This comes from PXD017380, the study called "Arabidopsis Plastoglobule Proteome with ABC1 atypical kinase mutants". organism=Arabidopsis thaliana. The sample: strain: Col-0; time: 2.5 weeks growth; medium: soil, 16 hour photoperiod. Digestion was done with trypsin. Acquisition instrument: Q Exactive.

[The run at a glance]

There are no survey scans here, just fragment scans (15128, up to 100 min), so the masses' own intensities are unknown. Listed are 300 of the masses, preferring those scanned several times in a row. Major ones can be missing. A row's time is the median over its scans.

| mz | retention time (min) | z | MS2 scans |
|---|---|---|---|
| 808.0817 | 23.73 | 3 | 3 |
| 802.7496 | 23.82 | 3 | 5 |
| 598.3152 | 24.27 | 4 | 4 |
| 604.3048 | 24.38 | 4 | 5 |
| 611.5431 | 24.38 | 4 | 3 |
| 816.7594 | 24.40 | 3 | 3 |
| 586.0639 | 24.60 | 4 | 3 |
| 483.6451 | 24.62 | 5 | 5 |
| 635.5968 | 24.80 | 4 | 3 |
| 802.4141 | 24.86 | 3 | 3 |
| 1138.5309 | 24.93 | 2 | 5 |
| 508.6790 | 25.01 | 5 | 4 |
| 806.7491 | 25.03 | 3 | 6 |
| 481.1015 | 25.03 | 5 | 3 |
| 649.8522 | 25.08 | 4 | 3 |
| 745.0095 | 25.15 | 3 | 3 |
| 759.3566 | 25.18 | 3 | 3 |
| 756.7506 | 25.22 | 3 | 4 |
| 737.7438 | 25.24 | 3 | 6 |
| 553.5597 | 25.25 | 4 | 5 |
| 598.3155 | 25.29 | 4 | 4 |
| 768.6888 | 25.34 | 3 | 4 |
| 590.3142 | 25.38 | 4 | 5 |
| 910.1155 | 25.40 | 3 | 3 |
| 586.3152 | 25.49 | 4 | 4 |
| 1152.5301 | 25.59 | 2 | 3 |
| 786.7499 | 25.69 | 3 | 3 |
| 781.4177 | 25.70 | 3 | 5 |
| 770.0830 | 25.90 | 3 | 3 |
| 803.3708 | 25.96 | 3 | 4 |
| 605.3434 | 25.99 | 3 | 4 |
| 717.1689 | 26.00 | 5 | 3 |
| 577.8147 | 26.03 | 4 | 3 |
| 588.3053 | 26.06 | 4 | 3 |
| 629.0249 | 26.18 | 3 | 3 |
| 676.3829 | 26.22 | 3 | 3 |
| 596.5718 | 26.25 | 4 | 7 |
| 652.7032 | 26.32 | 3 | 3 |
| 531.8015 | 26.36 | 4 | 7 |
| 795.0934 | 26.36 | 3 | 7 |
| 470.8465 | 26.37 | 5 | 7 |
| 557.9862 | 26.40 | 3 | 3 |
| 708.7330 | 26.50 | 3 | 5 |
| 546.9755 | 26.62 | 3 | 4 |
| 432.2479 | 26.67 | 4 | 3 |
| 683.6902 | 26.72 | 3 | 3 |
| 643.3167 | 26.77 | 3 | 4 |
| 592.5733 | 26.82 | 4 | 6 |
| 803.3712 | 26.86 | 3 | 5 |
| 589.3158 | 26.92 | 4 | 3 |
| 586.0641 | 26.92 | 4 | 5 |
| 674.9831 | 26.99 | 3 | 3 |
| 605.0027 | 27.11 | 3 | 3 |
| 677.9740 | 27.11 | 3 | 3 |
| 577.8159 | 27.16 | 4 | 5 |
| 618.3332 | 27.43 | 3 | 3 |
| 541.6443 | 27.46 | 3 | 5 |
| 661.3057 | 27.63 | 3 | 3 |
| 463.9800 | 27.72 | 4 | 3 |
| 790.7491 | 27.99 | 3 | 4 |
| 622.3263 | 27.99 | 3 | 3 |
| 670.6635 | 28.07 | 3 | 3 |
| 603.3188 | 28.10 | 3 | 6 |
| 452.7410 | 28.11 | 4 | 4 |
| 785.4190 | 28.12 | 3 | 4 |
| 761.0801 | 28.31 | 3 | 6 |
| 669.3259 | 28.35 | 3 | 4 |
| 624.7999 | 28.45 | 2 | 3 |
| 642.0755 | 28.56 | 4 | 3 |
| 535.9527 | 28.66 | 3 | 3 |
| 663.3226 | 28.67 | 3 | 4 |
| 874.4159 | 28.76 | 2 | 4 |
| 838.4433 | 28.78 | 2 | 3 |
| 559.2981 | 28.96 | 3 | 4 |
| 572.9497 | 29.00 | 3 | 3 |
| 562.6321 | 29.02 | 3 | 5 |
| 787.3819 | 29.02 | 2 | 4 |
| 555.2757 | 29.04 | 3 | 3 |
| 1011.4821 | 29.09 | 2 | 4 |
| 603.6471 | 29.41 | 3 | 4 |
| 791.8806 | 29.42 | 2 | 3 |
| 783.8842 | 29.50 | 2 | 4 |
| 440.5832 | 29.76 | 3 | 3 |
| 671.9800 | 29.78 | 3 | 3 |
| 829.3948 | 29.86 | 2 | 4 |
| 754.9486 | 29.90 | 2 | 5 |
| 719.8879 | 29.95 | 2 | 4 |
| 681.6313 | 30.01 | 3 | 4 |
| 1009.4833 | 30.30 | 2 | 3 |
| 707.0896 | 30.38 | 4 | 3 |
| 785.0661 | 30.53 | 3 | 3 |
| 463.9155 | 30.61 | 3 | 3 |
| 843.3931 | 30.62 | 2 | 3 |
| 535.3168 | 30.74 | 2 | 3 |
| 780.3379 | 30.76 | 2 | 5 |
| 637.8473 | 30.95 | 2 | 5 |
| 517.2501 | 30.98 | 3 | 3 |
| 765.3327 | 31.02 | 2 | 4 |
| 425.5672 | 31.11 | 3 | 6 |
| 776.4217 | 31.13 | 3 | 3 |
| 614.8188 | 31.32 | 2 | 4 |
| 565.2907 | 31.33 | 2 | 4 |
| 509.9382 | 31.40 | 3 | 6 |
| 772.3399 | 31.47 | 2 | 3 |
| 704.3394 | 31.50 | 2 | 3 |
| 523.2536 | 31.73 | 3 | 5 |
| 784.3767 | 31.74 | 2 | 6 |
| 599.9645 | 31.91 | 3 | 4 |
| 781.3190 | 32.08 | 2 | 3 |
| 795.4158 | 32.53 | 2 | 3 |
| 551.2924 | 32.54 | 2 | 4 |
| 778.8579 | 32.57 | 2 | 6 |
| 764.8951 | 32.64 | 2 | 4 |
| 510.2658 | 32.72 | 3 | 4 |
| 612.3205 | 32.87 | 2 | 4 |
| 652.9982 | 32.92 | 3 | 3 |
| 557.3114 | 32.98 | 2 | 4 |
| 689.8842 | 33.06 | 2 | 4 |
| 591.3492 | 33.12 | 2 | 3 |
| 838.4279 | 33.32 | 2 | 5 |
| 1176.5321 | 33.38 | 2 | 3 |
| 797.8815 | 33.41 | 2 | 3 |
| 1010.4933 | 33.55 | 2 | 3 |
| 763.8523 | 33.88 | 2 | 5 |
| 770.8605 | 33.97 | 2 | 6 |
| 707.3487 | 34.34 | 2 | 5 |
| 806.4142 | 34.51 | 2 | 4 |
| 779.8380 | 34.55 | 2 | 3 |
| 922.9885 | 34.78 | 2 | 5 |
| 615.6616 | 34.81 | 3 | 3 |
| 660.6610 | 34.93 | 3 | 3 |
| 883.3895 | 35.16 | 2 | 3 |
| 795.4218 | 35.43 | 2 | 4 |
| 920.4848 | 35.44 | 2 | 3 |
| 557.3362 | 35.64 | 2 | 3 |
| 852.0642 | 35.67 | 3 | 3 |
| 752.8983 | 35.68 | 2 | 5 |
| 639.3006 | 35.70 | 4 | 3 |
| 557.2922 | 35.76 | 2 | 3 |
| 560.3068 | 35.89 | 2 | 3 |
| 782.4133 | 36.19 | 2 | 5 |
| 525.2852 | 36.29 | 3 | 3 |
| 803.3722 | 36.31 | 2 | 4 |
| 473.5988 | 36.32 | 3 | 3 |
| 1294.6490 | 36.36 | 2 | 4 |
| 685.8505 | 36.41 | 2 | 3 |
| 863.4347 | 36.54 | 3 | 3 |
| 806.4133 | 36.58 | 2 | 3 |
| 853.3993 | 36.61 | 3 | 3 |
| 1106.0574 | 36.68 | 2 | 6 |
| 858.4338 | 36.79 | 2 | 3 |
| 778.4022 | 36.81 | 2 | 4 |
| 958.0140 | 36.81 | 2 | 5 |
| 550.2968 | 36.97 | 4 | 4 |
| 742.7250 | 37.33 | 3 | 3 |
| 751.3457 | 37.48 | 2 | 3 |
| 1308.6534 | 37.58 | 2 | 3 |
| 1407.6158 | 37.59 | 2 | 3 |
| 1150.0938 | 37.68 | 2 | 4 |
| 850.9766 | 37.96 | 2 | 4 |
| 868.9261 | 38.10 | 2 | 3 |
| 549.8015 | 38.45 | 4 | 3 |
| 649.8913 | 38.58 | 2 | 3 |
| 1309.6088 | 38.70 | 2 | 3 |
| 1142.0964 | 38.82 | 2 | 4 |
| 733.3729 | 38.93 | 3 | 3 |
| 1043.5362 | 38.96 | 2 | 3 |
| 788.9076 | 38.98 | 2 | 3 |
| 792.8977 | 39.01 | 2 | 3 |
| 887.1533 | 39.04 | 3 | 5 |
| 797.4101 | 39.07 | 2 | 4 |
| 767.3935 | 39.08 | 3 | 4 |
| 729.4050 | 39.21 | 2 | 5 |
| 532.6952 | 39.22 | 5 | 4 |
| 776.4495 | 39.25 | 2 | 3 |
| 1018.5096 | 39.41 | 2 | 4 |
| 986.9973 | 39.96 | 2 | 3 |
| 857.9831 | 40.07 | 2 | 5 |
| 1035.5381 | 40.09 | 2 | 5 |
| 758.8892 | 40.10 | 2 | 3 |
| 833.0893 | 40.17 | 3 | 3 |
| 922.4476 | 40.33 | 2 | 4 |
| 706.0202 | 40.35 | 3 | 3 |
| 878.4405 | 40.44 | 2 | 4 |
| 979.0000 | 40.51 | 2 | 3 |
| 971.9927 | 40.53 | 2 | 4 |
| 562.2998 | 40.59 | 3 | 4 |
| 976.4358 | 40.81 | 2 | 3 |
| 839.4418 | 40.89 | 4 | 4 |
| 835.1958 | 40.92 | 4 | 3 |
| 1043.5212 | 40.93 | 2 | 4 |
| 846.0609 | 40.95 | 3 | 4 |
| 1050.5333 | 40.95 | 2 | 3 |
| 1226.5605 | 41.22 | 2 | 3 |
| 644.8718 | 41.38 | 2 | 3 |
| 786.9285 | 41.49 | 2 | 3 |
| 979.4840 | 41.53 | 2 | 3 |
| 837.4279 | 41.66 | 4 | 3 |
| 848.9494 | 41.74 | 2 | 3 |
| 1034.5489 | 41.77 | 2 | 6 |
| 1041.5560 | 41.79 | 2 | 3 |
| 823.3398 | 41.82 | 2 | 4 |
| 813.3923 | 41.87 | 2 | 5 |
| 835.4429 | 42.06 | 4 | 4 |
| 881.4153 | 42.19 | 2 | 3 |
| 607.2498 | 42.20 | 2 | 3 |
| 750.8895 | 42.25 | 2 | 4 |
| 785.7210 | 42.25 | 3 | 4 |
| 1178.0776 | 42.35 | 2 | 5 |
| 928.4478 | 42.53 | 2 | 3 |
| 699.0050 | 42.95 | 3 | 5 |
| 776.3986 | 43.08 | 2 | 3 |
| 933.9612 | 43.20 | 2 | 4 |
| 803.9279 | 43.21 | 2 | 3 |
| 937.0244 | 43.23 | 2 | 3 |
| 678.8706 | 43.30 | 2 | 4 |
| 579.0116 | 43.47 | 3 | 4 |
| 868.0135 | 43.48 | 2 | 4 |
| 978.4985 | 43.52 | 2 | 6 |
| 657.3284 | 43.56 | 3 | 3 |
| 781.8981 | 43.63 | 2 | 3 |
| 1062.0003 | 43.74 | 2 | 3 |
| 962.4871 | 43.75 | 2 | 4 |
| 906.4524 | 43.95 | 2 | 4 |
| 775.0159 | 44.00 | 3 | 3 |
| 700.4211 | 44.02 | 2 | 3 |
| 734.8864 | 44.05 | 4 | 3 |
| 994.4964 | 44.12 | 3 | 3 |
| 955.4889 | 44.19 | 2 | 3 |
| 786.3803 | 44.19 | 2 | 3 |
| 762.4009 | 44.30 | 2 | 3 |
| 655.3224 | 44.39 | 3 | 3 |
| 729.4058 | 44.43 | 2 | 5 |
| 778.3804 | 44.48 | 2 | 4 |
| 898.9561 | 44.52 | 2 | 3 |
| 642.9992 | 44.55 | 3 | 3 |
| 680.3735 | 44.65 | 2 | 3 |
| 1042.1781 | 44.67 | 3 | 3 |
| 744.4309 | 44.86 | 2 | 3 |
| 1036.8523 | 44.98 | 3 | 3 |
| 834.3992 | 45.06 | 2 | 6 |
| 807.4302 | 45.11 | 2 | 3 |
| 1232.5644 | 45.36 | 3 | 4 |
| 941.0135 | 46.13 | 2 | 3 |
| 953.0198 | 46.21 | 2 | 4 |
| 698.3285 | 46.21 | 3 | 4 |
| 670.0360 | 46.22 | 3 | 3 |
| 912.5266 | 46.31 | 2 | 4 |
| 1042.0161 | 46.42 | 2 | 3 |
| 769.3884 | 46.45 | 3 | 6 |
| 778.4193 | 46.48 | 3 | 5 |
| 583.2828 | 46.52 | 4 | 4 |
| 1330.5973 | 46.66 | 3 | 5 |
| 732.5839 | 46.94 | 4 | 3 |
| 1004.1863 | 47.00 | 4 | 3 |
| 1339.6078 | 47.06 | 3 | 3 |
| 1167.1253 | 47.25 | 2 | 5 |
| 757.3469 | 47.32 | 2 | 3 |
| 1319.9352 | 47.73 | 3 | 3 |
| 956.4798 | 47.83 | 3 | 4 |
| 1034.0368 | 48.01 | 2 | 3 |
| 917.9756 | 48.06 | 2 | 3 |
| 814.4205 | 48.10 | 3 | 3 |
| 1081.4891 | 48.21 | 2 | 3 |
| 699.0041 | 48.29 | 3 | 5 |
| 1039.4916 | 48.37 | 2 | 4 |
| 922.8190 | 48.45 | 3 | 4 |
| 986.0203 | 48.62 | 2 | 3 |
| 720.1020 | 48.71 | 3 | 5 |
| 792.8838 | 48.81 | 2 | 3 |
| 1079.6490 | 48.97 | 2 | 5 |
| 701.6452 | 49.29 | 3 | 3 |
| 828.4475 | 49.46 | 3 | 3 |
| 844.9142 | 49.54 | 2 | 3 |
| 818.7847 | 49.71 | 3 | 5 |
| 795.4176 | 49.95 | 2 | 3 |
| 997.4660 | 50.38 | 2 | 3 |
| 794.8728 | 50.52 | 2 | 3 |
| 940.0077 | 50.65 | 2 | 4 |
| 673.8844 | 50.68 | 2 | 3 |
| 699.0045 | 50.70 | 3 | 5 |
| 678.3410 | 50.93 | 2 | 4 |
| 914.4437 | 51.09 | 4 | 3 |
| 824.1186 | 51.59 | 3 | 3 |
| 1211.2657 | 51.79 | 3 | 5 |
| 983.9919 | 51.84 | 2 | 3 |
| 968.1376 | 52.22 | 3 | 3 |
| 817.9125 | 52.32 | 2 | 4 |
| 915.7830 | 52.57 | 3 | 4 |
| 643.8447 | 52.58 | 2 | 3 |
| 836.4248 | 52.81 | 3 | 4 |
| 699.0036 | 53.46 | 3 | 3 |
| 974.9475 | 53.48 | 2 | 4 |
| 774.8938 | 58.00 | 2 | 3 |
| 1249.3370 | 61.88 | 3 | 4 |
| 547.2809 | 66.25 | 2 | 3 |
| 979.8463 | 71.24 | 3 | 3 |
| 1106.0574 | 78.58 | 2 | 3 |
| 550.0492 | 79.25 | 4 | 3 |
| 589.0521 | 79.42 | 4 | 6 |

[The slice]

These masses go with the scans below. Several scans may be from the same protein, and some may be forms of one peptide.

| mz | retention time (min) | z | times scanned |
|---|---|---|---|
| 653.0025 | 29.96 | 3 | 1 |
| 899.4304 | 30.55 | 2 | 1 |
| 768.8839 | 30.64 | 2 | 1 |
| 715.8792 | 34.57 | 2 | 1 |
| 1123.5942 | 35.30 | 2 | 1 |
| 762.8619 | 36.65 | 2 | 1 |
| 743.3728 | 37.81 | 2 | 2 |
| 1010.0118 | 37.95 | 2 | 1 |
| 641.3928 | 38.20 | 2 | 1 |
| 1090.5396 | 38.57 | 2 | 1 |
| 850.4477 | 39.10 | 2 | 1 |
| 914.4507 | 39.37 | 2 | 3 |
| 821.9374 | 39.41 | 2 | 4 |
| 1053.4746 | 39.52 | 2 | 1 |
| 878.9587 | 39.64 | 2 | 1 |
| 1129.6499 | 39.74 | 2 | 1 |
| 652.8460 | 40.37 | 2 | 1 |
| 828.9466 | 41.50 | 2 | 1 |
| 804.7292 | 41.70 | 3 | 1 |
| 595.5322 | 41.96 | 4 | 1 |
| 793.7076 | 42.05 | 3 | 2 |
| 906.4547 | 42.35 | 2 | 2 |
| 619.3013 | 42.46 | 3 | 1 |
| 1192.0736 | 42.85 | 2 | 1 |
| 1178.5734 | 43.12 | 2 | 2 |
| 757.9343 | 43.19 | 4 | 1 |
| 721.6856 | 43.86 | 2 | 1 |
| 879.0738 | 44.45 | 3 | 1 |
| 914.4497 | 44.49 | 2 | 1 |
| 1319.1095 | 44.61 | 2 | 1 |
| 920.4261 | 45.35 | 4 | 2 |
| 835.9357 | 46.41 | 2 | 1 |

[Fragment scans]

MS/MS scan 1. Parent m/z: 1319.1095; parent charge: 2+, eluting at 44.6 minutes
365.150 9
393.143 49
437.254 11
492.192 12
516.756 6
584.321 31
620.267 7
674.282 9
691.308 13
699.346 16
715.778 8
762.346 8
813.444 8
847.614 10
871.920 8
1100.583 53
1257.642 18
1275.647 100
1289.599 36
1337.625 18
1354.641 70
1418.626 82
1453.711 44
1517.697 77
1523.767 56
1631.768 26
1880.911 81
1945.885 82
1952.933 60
Top candidate: NDYVQAANELVENM(ox)SELDFYVR as its M+2 isotope
Match confidence: likely
Other contenders: NDYVQAAN(deam)ELVENM(ox)SELDFYVR as its M+1 isotope (unlikely)
The 1 Da shift has two readings: isotope or deamidation.
Protein: Photosynthetic NDH subunit of lumenal location 2, chloroplastic (PNSL2, Q9XI73)
Fragment assignments (top candidate):
y3 437.254
y4 584.321
y5 699.346
y10 1289.599
y11 1418.626
y12 1517.697
b3 393.143
b5 620.267
b6 691.308
b7 762.346
y11-CH4SO 1354.641
y12-CH4SO 1453.711
y16-CH4SO 1880.911
b6-NH3 674.282
a3 365.150

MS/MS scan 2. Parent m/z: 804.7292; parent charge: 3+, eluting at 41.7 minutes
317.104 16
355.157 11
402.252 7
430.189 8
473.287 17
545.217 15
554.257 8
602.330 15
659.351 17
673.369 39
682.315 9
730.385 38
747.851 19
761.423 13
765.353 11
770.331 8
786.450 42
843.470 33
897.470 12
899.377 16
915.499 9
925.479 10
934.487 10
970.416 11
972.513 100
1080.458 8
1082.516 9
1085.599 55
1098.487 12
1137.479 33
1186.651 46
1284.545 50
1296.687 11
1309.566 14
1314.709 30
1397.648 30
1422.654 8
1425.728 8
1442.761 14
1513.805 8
Top candidate: NSDIDPQEAQQTLE(cam)IAEANLR
Match confidence: possible
Other contenders: NSDIDPQEAQQTLEIAE(cam)ANLR (unlikely)
Same sequence; the site is what is uncertain.
Protein: ATP synthase epsilon chain, chloroplastic (atpE, P09468), if the peptide is right
Fragment assignments (top candidate):
y3 402.252
y4 473.287
y5 602.330
y6 673.369
y7 786.450
y8 972.513
y9 1085.599
y10 1186.651
y11 1314.709
y12 1442.761
y13 1513.805
y16++ 934.487
b3 317.104
b4 430.189
b5 545.217
b7 770.331
b8 899.377
b9 970.416
b10 1098.487
y11-H2O 1296.687
y12-NH3 1425.728
y16-H2O++ 925.479
b10-H2O 1080.458
b12-H2O 1309.566
b13-H2O 1422.654
int(PQEAQ) 554.257
int(PQEAQQ) 682.315

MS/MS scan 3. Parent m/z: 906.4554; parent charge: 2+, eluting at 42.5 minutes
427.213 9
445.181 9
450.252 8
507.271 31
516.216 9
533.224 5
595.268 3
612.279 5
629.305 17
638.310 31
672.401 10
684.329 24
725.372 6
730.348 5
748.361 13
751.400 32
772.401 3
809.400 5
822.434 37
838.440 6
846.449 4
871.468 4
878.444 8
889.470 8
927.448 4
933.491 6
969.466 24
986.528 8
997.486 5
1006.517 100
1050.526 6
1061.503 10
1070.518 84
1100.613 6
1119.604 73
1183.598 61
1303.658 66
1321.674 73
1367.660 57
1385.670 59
Top candidate: LANQW(ox)LTM(ox)ALMGGFAR
Match confidence: probable
Protein: ATP synthase epsilon chain, chloroplastic (atpE, P09468)
Fragment assignments:
y4 450.252
y5 507.271
y6 638.310
y7 751.400
y8 822.434
y9 969.466
y10 1070.518
y11 1183.598
y12 1385.670
b5 629.305
b9 1061.503
y10-CH4SO 1006.517
y11-CH4SO 1119.604
y12-CH4SO 1321.674
y12-H2O 1367.660
y12-H2O++ 684.329
y13-H2O++ 748.361
b5-NH3 612.279
b6-NH3 725.372
int(NQW(ox)) 445.181

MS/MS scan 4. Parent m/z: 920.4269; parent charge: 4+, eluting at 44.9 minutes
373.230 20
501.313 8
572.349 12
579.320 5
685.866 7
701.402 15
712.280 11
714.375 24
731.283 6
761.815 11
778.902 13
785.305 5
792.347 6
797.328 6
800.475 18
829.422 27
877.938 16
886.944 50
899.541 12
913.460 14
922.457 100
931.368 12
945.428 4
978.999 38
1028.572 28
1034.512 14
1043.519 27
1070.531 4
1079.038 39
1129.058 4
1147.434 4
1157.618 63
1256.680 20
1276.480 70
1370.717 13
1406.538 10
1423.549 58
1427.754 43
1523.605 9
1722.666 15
Top candidate: AEEGNTEAESEEFVAEIADTEGNVEEVVEAKPTR
Match confidence: confident
Protein: Large ribosomal subunit protein bL19cz (At4g17560, Q8W463)
Fragment assignments:
y4 501.313
y5 572.349
y6 701.402
y7 800.475
y8 899.541
y9 1028.572
y10 1157.618
y10++ 579.320
y11 1256.680
y12 1370.717
y12++ 685.866
y13 1427.754
y13++ 714.375
y14++ 778.902
y15++ 829.422
y16++ 886.944
y17++ 922.457
y18++ 978.999
y19++ 1043.519
y20++ 1079.038
b7 731.283
b9 931.368
b11 1147.434
b12 1276.480
b13 1423.549
y16-H2O++ 877.938
y17-H2O++ 913.460
y19-H2O++ 1034.512
y20-NH3++ 1070.531
b8-NH3 785.305
b13-NH3 1406.538

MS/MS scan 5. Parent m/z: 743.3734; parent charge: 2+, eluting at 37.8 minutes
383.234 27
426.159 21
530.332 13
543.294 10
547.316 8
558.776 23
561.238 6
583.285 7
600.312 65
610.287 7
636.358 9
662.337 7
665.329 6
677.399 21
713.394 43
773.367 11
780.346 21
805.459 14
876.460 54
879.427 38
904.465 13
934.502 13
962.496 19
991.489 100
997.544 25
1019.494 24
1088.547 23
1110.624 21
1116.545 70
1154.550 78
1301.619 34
Top candidate: LAFYDYIGNNPAK
Match confidence: confident
Protein: Photosystem II CP47 reaction center protein (psbB, P56777)
Fragment assignments:
y5 543.294
y6 600.312
y7 713.394
y8 876.460
y9 991.489
y10 1154.550
y11 1301.619
b5 610.287
y6-NH3 583.285

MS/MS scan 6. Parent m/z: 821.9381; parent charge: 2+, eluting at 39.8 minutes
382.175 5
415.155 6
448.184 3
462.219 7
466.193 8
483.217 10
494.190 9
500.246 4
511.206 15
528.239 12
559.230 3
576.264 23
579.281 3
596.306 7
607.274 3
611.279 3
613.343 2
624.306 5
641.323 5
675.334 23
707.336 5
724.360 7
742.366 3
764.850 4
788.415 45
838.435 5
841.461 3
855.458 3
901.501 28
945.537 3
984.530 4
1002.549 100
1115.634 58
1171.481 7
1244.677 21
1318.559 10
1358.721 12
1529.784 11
Top candidate: IGNNEITILVNDAEK
Match confidence: confident
Protein: ATP synthase epsilon chain, chloroplastic (atpE, P09468)
Fragment assignments:
y4 462.219
y5 576.264
y6 675.334
y7 788.415
y8 901.501
y9 1002.549
y10 1115.634
y11 1244.677
y12 1358.721
y14 1529.784
b5 528.239
b6 641.323
b8 855.458
y9-H2O 984.530
b4-NH3 382.175
b6-NH3 624.306
b7-H2O 724.360
b8-NH3 838.435
a5 500.246
int(GNNE) 415.155

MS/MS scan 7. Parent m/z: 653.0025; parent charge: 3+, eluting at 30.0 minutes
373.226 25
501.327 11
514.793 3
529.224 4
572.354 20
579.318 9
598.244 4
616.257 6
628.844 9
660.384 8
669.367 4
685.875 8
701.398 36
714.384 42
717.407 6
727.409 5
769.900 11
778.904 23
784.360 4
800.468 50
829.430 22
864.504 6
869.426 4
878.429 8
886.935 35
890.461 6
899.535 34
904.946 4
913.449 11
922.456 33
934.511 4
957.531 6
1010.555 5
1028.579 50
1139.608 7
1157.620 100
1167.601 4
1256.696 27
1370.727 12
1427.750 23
Compared with scan 4, this peptide measures about 1721.69 Da lighter. Shared peaks include scan 4's y12, y12++, y13, y13++, y14++, y15++, y16++ and y17++.
Top candidate: IADTEGNVEEVVEAKPTR
Match confidence: confident
Protein: Large ribosomal subunit protein bL19cz (At4g17560, Q8W463)
Fragment assignments:
y3 373.226
y5 572.354
y6 701.398
y7 800.468
y8 899.535
y9 1028.579
y9++ 514.793
y10 1157.620
y10++ 579.318
y11 1256.696
y11++ 628.844
y12 1370.727
y12++ 685.875
y13 1427.750
y13++ 714.384
y14++ 778.904
y15++ 829.430
y16++ 886.935
y17++ 922.456
y9-H2O 1010.555
y10-H2O 1139.608
y14-H2O++ 769.900
y16-NH3++ 878.429
y17-H2O++ 913.449

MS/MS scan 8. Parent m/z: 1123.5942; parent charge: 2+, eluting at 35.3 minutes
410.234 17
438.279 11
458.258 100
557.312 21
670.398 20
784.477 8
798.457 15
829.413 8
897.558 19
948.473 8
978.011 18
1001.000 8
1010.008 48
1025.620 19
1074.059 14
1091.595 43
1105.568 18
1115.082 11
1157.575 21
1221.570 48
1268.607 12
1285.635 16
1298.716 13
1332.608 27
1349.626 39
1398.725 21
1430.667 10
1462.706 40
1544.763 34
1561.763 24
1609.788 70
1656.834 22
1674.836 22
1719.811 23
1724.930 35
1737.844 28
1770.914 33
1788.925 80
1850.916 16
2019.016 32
Top candidate: VKPALQFIQGTDEM(ox)TIPDVK
Match confidence: confident
Protein: Photosystem II reaction center PSB28 protein, chloroplastic (PSB28, Q8W0Y8)
Fragment assignments:
y4 458.258
y8 948.473
y11 1221.570
y12 1349.626
y13 1462.706
y14 1609.788
y15 1737.844
y16 1850.916
y18 2019.016
y18++ 1010.008
y19++ 1074.059
b7 784.477
b8 897.558
b9 1025.620
b12 1298.716
b16 1788.925
b18++ 1001.000
y11-CH4SO 1157.575
y12-CH4SO 1285.635
y12-NH3 1332.608
y15-H2O 1719.811
y18-CH4SO++ 978.011
b15-H2O++ 829.413
b16-CH4SO 1724.930
b16-H2O 1770.914
precursor-CH4SO++ 1091.595
precursor-NH3++ 1115.082
int(PALQF) 557.312
int(PALQFI) 670.398

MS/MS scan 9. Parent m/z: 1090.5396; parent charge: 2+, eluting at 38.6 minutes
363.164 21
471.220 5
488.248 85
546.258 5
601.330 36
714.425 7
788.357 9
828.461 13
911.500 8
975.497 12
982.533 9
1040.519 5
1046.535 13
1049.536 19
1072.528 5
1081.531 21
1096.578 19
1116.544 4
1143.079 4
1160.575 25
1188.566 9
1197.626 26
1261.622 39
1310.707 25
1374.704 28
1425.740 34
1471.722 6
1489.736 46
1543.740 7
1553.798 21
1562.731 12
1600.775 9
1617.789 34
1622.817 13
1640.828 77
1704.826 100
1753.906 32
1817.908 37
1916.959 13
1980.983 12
Top candidate: QAYLSQDLTNAM(ox)NILPESR
Match confidence: confident
Protein: Photosynthetic NDH subunit of lumenal location 2, chloroplastic (PNSL2, Q9XI73)
Fragment assignments:
y4 488.248
y5 601.330
y6 714.425
y7 828.461
y8 975.497
y9 1046.535
y10 1160.575
y11 1261.622
y12 1374.704
y13 1489.736
y14 1617.789
y15 1704.826
y16 1817.908
y17 1980.983
b3 363.164
y4-NH3 471.220
y8-CH4SO 911.500
y9-CH4SO 982.533
y10-CH4SO 1096.578
y11-CH4SO 1197.626
y12-CH4SO 1310.707
y13-CH4SO 1425.740
y13-H2O 1471.722
y14-CH4SO 1553.798
y14-NH3 1600.775
y15-CH4SO 1640.828
y16-CH4SO 1753.906
b5-NH3 546.258
b7-H2O 788.357
b10-H2O 1116.544
b11-NH3 1188.566
b14-NH3 1562.731
precursor-H2O++ 1081.531

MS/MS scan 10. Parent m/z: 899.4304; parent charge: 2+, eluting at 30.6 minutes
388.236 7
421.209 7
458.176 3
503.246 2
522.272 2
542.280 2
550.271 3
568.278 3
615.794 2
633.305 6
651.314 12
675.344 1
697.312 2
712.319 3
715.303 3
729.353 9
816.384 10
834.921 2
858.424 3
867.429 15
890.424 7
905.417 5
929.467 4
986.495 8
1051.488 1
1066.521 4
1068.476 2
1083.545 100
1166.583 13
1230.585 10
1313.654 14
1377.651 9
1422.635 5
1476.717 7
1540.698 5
Top candidate: EKYFM(ox)PGLSPEDAAAR
Match confidence: confident
Protein: Photosynthetic NDH subunit of lumenal location 2, chloroplastic (PNSL2, Q9XI73)
Fragment assignments:
y4 388.236
y7 729.353
y8 816.384
y9 929.467
y10 986.495
y11 1083.545
y11++ 542.280
y12 1230.585
y12++ 615.794
y13 1377.651
y14 1540.698
y15++ 834.921
b3 421.209
b4 568.278
b5 715.303
y7-NH3 712.319
y11-NH3 1066.521
y12-CH4SO 1166.583
y13-CH4SO 1313.654
y14-CH4SO 1476.717
b4-H2O 550.271
b5-CH4SO 651.314
b5-H2O 697.312
b9-H2O 1051.488
precursor-CH4SO++ 867.429
precursor-H2O++ 890.424
int(YFM(ox)) 458.176

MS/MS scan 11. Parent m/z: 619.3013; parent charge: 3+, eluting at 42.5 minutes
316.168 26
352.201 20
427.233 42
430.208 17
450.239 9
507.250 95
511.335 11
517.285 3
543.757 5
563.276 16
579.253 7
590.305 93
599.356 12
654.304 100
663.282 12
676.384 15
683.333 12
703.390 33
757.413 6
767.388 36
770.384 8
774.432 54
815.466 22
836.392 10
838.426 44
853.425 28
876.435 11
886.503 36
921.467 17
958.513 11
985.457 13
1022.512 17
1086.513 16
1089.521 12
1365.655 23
Top candidate: LNDQWLTM(ox)ALM(ox)GGFAR
Match confidence: probable
Protein: a variant or close relative of ATP synthase epsilon chain, chloroplastic (atpE, P09468)
Fragment assignments:
y6 654.304
y7 767.388
y8 838.426
y9 985.457
y10 1086.513
y10++ 543.757
b6 770.384
y6-CH4SO 590.305
y7-CH4SO 703.390
y8-CH4SO 774.432
y9-CH4SO 921.467
y10-CH4SO 1022.512
b7-H2O 853.425

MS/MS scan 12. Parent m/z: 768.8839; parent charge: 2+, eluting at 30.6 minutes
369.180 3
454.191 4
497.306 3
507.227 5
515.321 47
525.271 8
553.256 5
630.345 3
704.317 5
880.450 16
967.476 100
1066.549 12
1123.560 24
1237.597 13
Top candidate: GELNGVSYSDPATVK
Match confidence: confident
Protein: Photosystem II CP47 reaction center protein (psbB, P56777)
Fragment assignments:
y5 515.321
y6 630.345
y8 880.450
y9 967.476
y10 1066.549
y11 1123.560
y12 1237.597
y5-H2O 497.306
y10-NH3++ 525.271
b5-NH3 454.191
b6-NH3 553.256

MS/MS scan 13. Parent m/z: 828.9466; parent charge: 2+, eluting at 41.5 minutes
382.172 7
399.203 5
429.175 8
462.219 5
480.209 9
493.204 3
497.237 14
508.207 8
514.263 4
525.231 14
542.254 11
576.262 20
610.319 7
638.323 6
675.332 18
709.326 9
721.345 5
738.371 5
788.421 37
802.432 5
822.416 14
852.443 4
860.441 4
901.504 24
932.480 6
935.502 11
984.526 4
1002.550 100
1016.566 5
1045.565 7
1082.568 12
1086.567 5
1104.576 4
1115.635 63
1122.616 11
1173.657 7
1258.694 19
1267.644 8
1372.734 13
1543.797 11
Relative to scan 6, the neutral mass is about 14.02 Da heavier. Recurring here: that scan's y4, y5, y6, y7, y8, y9 and y10. Moved by the same mass: that scan's b5 to 542.254, y11 to 1258.694, y12 to 1372.734, y14 to 1543.797.
Top candidate: IGNNE(me)ITILVNDAEK
Match confidence: probable
Protein: ATP synthase epsilon chain, chloroplastic (atpE, P09468)
Fragment assignments:
y4 462.219
y5 576.262
y6 675.332
y7 788.421
y8 901.504
y9 1002.550
y10 1115.635
y11 1258.694
y12 1372.734
y14 1543.797
b4 399.203
b5 542.254
y9-H2O 984.526
b4-NH3 382.172
b5-NH3 525.231
b6-NH3 638.323
b7-H2O 738.371
b8-NH3 852.443
a5 514.263
int(GNNE(me)) 429.175

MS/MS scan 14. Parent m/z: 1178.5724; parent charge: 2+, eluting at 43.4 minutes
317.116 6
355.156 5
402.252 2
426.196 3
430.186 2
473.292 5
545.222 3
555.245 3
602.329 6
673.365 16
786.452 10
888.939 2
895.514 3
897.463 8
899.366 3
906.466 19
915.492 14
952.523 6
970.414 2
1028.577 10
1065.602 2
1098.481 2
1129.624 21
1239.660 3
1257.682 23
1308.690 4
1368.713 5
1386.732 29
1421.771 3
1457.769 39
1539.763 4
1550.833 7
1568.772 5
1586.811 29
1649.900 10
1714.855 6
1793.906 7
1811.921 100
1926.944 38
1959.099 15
Top candidate: NSDIDPQEAQ(deam)QTLEIAEANLR
Match confidence: probable
Protein: ATP synthase epsilon chain, chloroplastic (atpE, P09468)
Fragment assignments:
y3 402.252
y5 602.329
y6 673.365
y7 786.452
y8 915.492
y9 1028.577
y10 1129.624
y11 1257.682
y12 1386.732
y13 1457.769
y14 1586.811
y15 1714.855
y16 1811.921
y16++ 906.466
y17 1926.944
b5 545.222
b8 899.366
b9 970.414
y11-H2O 1239.660
y12-H2O 1368.713
y16-H2O 1793.906
int(PQEAQ(deam)) 555.245

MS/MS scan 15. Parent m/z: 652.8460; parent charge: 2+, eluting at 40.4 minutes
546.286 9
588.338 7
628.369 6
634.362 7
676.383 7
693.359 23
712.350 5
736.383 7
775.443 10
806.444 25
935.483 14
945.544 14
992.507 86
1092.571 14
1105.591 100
Top candidate: AQLGEIFE(me)LDR
Match confidence: possible
Other contenders: AQLGEIFELD(me)R (unlikely)
Same sequence; the site is what is uncertain.
Protein: Photosystem II CP47 reaction center protein (psbB, P56777)
Fragment assignments (top candidate):
y4 546.286
y5 693.359
y6 806.444
y7 935.483
y8 992.507
y9 1105.591

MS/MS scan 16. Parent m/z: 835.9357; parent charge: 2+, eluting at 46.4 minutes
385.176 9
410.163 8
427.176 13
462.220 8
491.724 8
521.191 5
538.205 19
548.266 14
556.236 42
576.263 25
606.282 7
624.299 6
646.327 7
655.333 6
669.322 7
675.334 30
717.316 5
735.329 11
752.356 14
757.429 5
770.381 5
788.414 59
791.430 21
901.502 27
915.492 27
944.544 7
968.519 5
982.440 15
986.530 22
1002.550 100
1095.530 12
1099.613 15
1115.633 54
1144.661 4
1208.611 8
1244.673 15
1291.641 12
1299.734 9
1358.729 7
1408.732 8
Compared with scan 6, this peptide measures about 28.00 Da heavier. Recurring here: scan 6's y5, y6, y7, y8, y9, y10, y11 and y12. Moved by the same mass: that scan's b5 to 556.236, b6 to 669.322.
Top candidate: (fo)-IGNNEITILVNDAEK
Match confidence: likely
Protein: ATP synthase epsilon chain, chloroplastic (atpE, P09468), if the peptide is right
Fragment assignments:
y4 462.220
y5 576.263
y6 675.334
y7 788.414
y8 901.502
y9 1002.550
y10 1115.633
y11 1244.673
y12 1358.729
b5 556.236
b6 669.322
b7 770.381
b4-NH3 410.163
b7-H2O 752.356

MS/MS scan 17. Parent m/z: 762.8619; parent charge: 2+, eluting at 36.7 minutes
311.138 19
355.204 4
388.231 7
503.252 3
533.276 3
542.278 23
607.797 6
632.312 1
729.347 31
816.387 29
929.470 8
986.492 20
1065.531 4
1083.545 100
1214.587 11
Relative to scan 10, the neutral mass is about 273.14 Da lighter. Shared peaks include scan 10's y4, y7, y8, y9, y10, y11 and y11++.
Top candidate: YFMPGLSPEDAAAR
Match confidence: confident
Protein: Photosynthetic NDH subunit of lumenal location 2, chloroplastic (PNSL2, Q9XI73)
Fragment assignments:
y4 388.231
y7 729.347
y8 816.387
y9 929.470
y10 986.492
y11 1083.545
y11++ 542.278
y12 1214.587
y12++ 607.797
b2 311.138
y11-H2O 1065.531
y11-H2O++ 533.276

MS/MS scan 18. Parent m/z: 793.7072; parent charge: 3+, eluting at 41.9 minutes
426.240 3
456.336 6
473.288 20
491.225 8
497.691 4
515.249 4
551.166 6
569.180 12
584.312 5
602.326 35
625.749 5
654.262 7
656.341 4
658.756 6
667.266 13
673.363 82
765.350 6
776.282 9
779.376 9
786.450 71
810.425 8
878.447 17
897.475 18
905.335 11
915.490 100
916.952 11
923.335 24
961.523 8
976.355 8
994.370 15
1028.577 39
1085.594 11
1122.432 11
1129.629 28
Compared with scan 14, this peptide measures about 22.97 Da heavier. Recurring here: that scan's y5, y6, y7, y8, y9 and y10.
Top candidate: NSDIDPQEAQQTLEIAEANLR + an aluminium ion in place of three protons (+23.958 Da) (site open)
Match confidence: probable
Protein: ATP synthase epsilon chain, chloroplastic (atpE, P09468)
Fragment assignments:
y4 473.288
y5 602.326
y6 673.363
y7 786.450
y8 915.490
y9 1028.577
y10 1129.629
b5 569.180
b8 923.335
b9 994.370
b10 1122.432
y5-H2O 584.312
y6-NH3 656.341
y8-H2O 897.475
b5-H2O 551.166
b7-H2O 776.282
b9-H2O 976.355

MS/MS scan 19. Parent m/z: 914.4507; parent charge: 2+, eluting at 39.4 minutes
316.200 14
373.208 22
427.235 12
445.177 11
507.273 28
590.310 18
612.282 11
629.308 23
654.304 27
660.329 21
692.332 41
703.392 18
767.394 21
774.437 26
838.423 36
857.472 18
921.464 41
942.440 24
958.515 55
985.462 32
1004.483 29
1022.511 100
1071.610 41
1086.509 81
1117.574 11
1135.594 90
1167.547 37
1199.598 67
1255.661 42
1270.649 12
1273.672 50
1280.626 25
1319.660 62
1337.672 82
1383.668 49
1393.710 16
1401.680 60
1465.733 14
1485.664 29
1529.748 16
Top candidate: LANQWLTM(diox)ALM(ox)GGFAR
Match confidence: unlikely
Other contenders: LANQW(diox)LTMALM(ox)GGFAR (unlikely)
Same sequence; the site is what is uncertain.
Protein: ATP synthase epsilon chain, chloroplastic (atpE, P09468), if the peptide is right
Fragment assignments (top candidate):
y5 507.273
y6 654.304
y7 767.394
y8 838.423
y12 1401.680
y13 1529.748
b4 427.235
y6-CH4SO 590.310
y7-CH4SO 703.392
y8-CH4SO 774.437
y12-CH4SO 1337.672
y12-H2O 1383.668
y12-H2O++ 692.332
y13-CH4SO 1465.733

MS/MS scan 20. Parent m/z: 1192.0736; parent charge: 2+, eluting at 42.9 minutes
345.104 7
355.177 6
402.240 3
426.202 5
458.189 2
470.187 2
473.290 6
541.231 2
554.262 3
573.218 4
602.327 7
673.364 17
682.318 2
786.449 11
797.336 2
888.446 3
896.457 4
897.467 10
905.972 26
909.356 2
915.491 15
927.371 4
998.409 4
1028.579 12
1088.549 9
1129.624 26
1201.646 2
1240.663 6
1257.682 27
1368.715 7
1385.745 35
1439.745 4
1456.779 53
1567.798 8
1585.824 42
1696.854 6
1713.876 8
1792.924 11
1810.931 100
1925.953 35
Compared with scan 18, this peptide measures about 4.03 Da heavier. The peaks in common include scan 18's y5, y6, y7, y8, y9 and y10. Moved by the same mass: that scan's b5 to 573.218, b8 to 927.371, b9 to 998.409.
Top candidate: (fo)-NSDIDPQEAQQTLEIAEANLR
Match confidence: possible
Other contenders: NS(fo)DIDPQEAQQTLEIAEANLR (unlikely)
Same sequence; the site is what is uncertain.
Protein: ATP synthase epsilon chain, chloroplastic (atpE, P09468)
Fragment assignments (top candidate):
y5 602.327
y6 673.364
y7 786.449
y8 915.491
y9 1028.579
y10 1129.624
y11 1257.682
y12 1385.745
y13 1456.779
y14 1585.824
y15 1713.876
y16 1810.931
y16++ 905.972
y17 1925.953
b3 345.104
b4 458.189
b5 573.218
b8 927.371
b9 998.409
y11-NH3 1240.663
y12-NH3 1368.715
y13-NH3 1439.745
y14-H2O 1567.798
y15-NH3 1696.854
y16-H2O 1792.924
b8-H2O 909.356
int(PQEA) 426.202
int(DPQE) 470.187
int(PQEAQ) 554.262
int(PQEAQQ) 682.318

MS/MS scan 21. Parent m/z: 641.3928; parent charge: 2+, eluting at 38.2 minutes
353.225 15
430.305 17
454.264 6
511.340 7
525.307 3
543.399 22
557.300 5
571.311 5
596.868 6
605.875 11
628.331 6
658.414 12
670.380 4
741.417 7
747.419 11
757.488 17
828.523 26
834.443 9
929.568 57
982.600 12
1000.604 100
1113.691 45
Top candidate: APIATAVDIGILK
Match confidence: confident
Protein: ATP synthase epsilon chain, chloroplastic (atpE, P09468)
Fragment assignments:
y4 430.305
y6 658.414
y7 757.488
y8 828.523
y9 929.568
y10 1000.604
y11 1113.691
y12++ 605.875
b5 454.264
b6 525.307
y10-H2O 982.600
y12-H2O++ 596.868

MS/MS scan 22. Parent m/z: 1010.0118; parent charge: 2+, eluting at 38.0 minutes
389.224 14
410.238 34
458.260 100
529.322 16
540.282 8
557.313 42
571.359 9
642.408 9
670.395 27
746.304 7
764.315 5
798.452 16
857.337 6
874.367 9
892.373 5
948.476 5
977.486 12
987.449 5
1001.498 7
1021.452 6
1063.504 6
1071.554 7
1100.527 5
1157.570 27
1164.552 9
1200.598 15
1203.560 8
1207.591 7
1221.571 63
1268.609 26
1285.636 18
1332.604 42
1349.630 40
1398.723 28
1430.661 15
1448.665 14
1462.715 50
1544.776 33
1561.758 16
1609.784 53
Relative to scan 8, this peptide measures about 227.16 Da lighter. Shared peaks include scan 8's y4, y8, y11, y12, y13 and y14. Moved by the same mass: that scan's b7 to 557.313 (b5 here), b8 to 670.395 (b6 here), b9 to 798.452 (b7 here), b12 to 1071.554 (b10 here), b16 to 1561.758 (b14 here).
Top candidate: PALQFIQGTDEM(ox)TIPDVK
Match confidence: confident
Protein: Photosystem II reaction center PSB28 protein, chloroplastic (PSB28, Q8W0Y8)
Fragment assignments:
y4 458.260
y8 948.476
y9 1063.504
y10 1164.552
y11 1221.571
y12 1349.630
y13 1462.715
y14 1609.784
b4 410.238
b5 557.313
b6 670.395
b7 798.452
b10 1071.554
b11 1200.598
b13 1448.665
b14 1561.758
y11-CH4SO 1157.570
y11-H2O 1203.560
y12-CH4SO 1285.636
y12-NH3 1332.604
y13-CH4SO 1398.723
b5-NH3 540.282
b13-H2O 1430.661
precursor-NH3++ 1001.498

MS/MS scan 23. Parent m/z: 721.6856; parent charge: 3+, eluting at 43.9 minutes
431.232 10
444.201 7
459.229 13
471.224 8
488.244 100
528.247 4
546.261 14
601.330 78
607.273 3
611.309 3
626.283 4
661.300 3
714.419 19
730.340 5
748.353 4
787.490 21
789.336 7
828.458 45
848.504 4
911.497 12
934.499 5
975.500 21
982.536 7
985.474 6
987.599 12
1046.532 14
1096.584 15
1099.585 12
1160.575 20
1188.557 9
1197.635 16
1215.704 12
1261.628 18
Compared with scan 9, the neutral mass is about 17.03 Da lighter. Recurring here: scan 9's y4, y5, y6, y7, y8, y9, y10 and y11.
Top candidate: (pyro)-QAYLSQDLTNAM(ox)NILPESR
Match confidence: confident
Protein: Photosynthetic NDH subunit of lumenal location 2, chloroplastic (PNSL2, Q9XI73)
Fragment assignments:
y4 488.244
y5 601.330
y6 714.419
y7 828.458
y8 975.500
y9 1046.532
y10 1160.575
y11 1261.628
b4 459.229
b5 546.261
b7 789.336
b11 1188.557
y4-NH3 471.224
y8-CH4SO 911.497
y9-CH4SO 982.536
y10-CH4SO 1096.584
b5-H2O 528.247
b9-H2O 985.474
a4 431.232

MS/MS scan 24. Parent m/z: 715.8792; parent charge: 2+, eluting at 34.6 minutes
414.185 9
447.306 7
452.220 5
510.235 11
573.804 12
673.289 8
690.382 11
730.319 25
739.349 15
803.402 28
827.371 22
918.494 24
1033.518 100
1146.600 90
Top candidate: GNILDDLNEATKK
Match confidence: probable
Protein: Protein COLD-REGULATED 15A, chloroplastic (COR15A, Q42512) (or a close relative)
Fragment assignments:
y6 690.382
y8 918.494
y9 1033.518
y10 1146.600
y10++ 573.804

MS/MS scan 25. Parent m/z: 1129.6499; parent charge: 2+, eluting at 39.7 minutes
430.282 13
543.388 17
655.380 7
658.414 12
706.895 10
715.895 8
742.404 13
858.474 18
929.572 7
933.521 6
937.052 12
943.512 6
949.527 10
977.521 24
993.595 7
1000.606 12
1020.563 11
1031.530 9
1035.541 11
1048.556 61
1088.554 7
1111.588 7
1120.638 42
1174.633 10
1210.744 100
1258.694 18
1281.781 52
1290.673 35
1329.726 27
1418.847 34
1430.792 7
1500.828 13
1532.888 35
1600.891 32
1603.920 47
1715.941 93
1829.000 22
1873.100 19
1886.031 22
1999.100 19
Relative to scan 21, the neutral mass is about 976.51 Da heavier. The peaks in common include scan 21's y6, y9 and y10. Shifted by that mass: that scan's b5 to 1430.792 (b15 here).
Top candidate: SGQIGVLANHAPIATAVDIGILK
Match confidence: confident
Protein: ATP synthase epsilon chain, chloroplastic (atpE, P09468)
Fragment assignments:
y5 543.388
y6 658.414
y9 929.572
y10 1000.606
y12 1210.744
y13 1281.781
y14 1418.847
y15 1532.888
y16 1603.920
y19 1873.100
y19++ 937.052
y20++ 993.595
b7 655.380
b10 977.521
b11 1048.556
b13 1258.694
b14 1329.726
b15 1430.792
b15++ 715.895
b17 1600.891
b19 1829.000
b20 1886.031
b20++ 943.512
b21 1999.100
b11-NH3 1031.530
b15-H2O++ 706.895
b16-H2O++ 742.404
a10 949.527
a11 1020.563
precursor-H2O++ 1120.638

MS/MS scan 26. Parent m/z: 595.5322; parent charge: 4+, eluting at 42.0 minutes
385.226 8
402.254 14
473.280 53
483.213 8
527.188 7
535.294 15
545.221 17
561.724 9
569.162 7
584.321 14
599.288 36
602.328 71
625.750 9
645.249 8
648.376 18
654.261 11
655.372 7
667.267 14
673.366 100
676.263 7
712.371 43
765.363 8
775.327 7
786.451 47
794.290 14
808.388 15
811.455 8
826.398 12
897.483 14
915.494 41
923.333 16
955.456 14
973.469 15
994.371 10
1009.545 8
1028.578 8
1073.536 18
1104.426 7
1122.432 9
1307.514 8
Same neutral mass as scan 18, in a different charge state and at about the same time. A modification may sit on another residue here, which would move the fragments between the two sites. Recurring here: scan 18's b9, b10, y4, y5, y6, y7, y8 and y9.
Top candidate: NSDIDPQEAQQTLEIAEANLR plus an aluminium ion in place of three protons (+23.958 Da), site not determined
Match confidence: probable
Protein: ATP synthase epsilon chain, chloroplastic (atpE, P09468)
Fragment assignments:
y4 473.280
y5 602.328
y6 673.366
y7 786.451
y8 915.494
y9 1028.578
b5 545.221
b8 923.333
b9 994.371
b10 1122.432
y5-H2O 584.321
y8-H2O 897.483
b10-H2O 1104.426

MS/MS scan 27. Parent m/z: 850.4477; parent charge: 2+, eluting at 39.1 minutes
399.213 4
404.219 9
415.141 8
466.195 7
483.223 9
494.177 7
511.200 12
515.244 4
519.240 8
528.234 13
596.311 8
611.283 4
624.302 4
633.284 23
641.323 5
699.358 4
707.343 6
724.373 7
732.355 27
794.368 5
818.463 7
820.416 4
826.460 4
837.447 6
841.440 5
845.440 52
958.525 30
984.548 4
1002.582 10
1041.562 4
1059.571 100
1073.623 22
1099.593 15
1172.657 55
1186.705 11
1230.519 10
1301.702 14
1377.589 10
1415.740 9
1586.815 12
Top candidate: IGNNEITILVNDAE(cam)K
Match confidence: possible
Other contenders: IGNNEITILVNDAEK(cam) (unlikely)
Same sequence; the site is what is uncertain.
Protein: ATP synthase epsilon chain, chloroplastic (atpE, P09468), if the peptide is right
Fragment assignments (top candidate):
y3 404.219
y4 519.240
y5 633.284
y6 732.355
y7 845.440
y8 958.525
y9 1059.571
y10 1172.657
y11 1301.702
y12 1415.740
y14 1586.815
b6 641.323
y9-H2O 1041.562
y12-H2O++ 699.358
b6-NH3 624.302
b7-H2O 724.373
b8-H2O 837.447
precursor-H2O++ 841.440

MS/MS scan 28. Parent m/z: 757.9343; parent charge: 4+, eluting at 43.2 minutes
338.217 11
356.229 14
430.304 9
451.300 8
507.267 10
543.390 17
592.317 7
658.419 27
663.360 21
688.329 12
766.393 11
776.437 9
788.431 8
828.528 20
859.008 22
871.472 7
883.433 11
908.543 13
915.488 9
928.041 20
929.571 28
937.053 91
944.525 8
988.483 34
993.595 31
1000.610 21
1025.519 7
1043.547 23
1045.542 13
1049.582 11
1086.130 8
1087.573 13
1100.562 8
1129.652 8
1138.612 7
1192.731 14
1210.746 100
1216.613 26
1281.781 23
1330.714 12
Against scan 25, this peptide measures about 770.42 Da heavier. Shared peaks include scan 25's y5, y6, y9, y10, y12, y13, y19++ and y20++.
Top candidate: EIILSTNSGQIGVLANHAPIATAVDIGILK
Match confidence: confident
Protein: ATP synthase epsilon chain, chloroplastic (atpE, P09468)
Fragment assignments:
y4 430.304
y5 543.390
y6 658.419
y8 828.528
y9 929.571
y10 1000.610
y12 1210.746
y13 1281.781
y17++ 859.008
y18++ 908.543
y19++ 937.053
y20++ 993.595
y22++ 1086.130
y23++ 1129.652
b9 915.488
b10 1043.547
y12-H2O 1192.731
y19-H2O++ 928.041
b11-H2O 1138.612

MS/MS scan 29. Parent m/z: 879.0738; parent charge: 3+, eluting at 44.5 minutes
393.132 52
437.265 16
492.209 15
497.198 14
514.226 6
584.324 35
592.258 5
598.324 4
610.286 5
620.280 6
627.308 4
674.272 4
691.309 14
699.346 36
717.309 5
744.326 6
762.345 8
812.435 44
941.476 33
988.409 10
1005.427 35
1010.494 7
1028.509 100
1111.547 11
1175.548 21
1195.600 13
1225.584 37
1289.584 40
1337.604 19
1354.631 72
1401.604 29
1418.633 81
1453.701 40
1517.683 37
Top candidate: NDYVQAANELVENM(ox)SELDFYVR
Match confidence: confident
Protein: Photosynthetic NDH subunit of lumenal location 2, chloroplastic (PNSL2, Q9XI73)
Fragment assignments:
y4 584.324
y5 699.346
y6 812.435
y7 941.476
y8 1028.509
y9 1175.548
y10 1289.584
y11 1418.633
y12 1517.683
b4 492.209
b5 620.280
b6 691.309
b7 762.345
b9 1005.427
y8-H2O 1010.494
y9-CH4SO 1111.547
y10-CH4SO 1225.584
y11-CH4SO 1354.631
y11-NH3 1401.604
y12-CH4SO 1453.701
b6-NH3 674.272
b7-H2O 744.326
b9-NH3 988.409

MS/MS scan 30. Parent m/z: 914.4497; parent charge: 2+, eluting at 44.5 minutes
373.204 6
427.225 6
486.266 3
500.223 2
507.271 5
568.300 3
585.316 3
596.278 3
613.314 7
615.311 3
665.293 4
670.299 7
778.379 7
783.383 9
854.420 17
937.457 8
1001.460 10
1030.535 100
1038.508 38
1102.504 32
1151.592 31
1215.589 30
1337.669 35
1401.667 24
Top candidate: LANQWLTM(ox)ALM(diox)GGFAR
Match confidence: probable
Protein: ATP synthase epsilon chain, chloroplastic (atpE, P09468)
Fragment assignments:
y5 507.271
y6 670.299
y7 783.383
y8 854.420
y9 1001.460
y10 1102.504
y11 1215.589
y12 1401.667
b5 613.314
y9-CH4SO 937.457
y10-CH4SO 1038.508
y11-CH4SO 1151.592
y12-CH4SO 1337.669
b5-NH3 596.278
a5 585.316
int(ANQW) 500.223

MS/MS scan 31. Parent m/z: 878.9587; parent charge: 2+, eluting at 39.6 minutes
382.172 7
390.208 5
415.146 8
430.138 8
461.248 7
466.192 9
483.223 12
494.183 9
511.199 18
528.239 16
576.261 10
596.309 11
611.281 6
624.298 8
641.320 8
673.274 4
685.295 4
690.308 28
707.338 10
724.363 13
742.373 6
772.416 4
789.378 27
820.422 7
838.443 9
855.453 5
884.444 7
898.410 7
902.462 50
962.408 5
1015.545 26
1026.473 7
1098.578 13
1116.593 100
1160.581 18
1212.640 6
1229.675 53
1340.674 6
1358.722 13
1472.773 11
Relative to scan 6, this peptide measures about 114.04 Da heavier. Recurring here: scan 6's b5, b6 and b8. Moved by the same mass: that scan's y4 to 576.261 (y5 here), y5 to 690.308 (y6 here), y6 to 789.378 (y7 here), y7 to 902.462 (y8 here), y8 to 1015.545 (y9 here).
Top candidate: IGNNEITILVNDAEKN
Match confidence: confident
Protein: ATP synthase epsilon chain, chloroplastic (atpE, P09468)
Fragment assignments:
y5 576.261
y6 690.308
y7 789.378
y8 902.462
y9 1015.545
y10 1116.593
y11 1229.675
y12 1358.722
y13 1472.773
b5 528.239
b6 641.320
b7 742.373
b8 855.453
y6-NH3 673.274
y8-H2O 884.444
y10-H2O 1098.578
y11-NH3 1212.640
b4-NH3 382.172
b6-NH3 624.298
b7-H2O 724.363
b8-NH3 838.443

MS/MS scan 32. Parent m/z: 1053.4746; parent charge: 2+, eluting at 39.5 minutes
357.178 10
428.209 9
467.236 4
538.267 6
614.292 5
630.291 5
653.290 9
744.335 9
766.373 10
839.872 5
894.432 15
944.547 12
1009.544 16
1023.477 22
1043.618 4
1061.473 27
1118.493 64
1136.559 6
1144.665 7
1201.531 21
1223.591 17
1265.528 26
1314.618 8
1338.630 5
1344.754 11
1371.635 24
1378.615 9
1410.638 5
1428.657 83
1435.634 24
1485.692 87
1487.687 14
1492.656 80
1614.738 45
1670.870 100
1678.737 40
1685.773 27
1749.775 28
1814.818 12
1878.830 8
Top candidate: NLEAWGGLM(ox)GPGYNYYER
Match confidence: confident
Protein: PLAT domain-containing protein 2 (PLAT2, Q9SIE7)
Fragment assignments:
y4 630.291
y5 744.335
y8 1061.473
y9 1118.493
y10 1265.528
y11 1378.615
y12 1435.634
y13 1492.656
y14 1678.737
y14++ 839.872
y15 1749.775
y16 1878.830
b3 357.178
b5 614.292
y10-CH4SO 1201.531
y11-CH4SO 1314.618
y12-CH4SO 1371.635
y13-CH4SO 1428.657
y14-CH4SO 1614.738
y15-CH4SO 1685.773
y16-CH4SO 1814.818

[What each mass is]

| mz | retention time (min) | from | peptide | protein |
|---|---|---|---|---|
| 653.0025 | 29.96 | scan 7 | IADTEGNVEEVVEAKPTR | At4g17560 |
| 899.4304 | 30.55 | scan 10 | EKYFM(ox)PGLSPEDAAAR | PNSL2 |
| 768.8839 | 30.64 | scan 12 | GELNGVSYSDPATVK | psbB |
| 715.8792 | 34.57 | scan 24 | GNILDDLNEATKK | COR15A (or a close relative) |
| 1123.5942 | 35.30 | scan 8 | VKPALQFIQGTDEM(ox)TIPDVK | PSB28 |
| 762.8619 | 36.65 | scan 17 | YFMPGLSPEDAAAR | PNSL2 |
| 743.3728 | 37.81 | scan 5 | LAFYDYIGNNPAK | psbB |
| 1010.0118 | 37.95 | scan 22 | PALQFIQGTDEM(ox)TIPDVK | PSB28 |
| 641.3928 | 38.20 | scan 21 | APIATAVDIGILK | atpE |
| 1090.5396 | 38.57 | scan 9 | QAYLSQDLTNAM(ox)NILPESR | PNSL2 |
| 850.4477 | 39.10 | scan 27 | IGNNEITILVNDAE(cam)K (only a guess) | atpE, if the peptide is right |
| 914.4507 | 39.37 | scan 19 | LANQWLTM(diox)ALM(ox)GGFAR (only a guess) | atpE, if the peptide is right |
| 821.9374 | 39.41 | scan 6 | IGNNEITILVNDAEK | atpE |
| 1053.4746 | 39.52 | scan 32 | NLEAWGGLM(ox)GPGYNYYER | PLAT2 |
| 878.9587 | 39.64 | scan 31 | IGNNEITILVNDAEKN | atpE |
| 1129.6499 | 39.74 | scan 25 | SGQIGVLANHAPIATAVDIGILK | atpE |
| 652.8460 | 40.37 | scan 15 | AQLGEIFE(me)LDR (site uncertain) | psbB |
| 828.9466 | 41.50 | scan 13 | IGNNE(me)ITILVNDAEK | atpE |
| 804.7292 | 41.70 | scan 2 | NSDIDPQEAQQTLE(cam)IAEANLR (uncertain) | atpE, if the peptide is right |
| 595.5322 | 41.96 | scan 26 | NSDIDPQEAQQTLEIAEANLR plus an aluminium ion in place of three protons (+23.958 Da), site not determined | atpE |
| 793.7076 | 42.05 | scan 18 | NSDIDPQEAQQTLEIAEANLR, carrying an aluminium ion in place of three protons (+23.958 Da) at an undetermined site | atpE |
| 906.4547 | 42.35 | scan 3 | LANQW(ox)LTM(ox)ALMGGFAR | atpE |
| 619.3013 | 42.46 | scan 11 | LNDQWLTM(ox)ALM(ox)GGFAR | a variant or close relative of atpE |
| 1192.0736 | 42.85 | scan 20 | (fo)-NSDIDPQEAQQTLEIAEANLR (site uncertain) | atpE |
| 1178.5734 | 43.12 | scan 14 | NSDIDPQEAQ(deam)QTLEIAEANLR | atpE |
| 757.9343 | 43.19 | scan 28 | EIILSTNSGQIGVLANHAPIATAVDIGILK | atpE |
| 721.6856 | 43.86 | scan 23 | (pyro)-QAYLSQDLTNAM(ox)NILPESR | PNSL2 |
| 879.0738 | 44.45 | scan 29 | NDYVQAANELVENM(ox)SELDFYVR | PNSL2 |
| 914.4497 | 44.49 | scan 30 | LANQWLTM(ox)ALM(diox)GGFAR | atpE |
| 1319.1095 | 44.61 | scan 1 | NDYVQAANELVENM(ox)SELDFYVR as its M+2 isotope (uncertain) | PNSL2 |
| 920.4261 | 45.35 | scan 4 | AEEGNTEAESEEFVAEIADTEGNVEEVVEAKPTR | At4g17560 |
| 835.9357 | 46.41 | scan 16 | (fo)-IGNNEITILVNDAEK (uncertain) | atpE, if the peptide is right |

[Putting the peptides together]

- Scans 1, 9, 10, 17, 23 and 29: 4 peptides of Photosynthetic NDH subunit of lumenal location 2, chloroplastic (PNSL2, Q9XI73). These scans cover residues 77-92, 123-141 and 143-164 of its 190 residues.
- Scans 3, 6, 11, 13, 14, 18, 20, 21, 25, 26, 28, 30 and 31: 8 peptides of ATP synthase epsilon chain, chloroplastic (atpE, P09468) or of its close relatives. Scans 2, 16, 19 and 27 may belong here too.
- Scans 4 and 7: 2 peptides of Large ribosomal subunit protein bL19cz (At4g17560, Q8W463). These scans cover residues 72-105 of its 225 residues.
- Scans 5, 12 and 15: 3 peptides of Photosystem II CP47 reaction center protein (psbB, P56777). These scans cover residues 309-321, 404-418 and 424-434 of its 508 residues.
- Scans 8 and 22: 2 peptides of Photosystem II reaction center PSB28 protein, chloroplastic (PSB28, Q8W0Y8). These scans cover residues 70-89 of its 183 residues.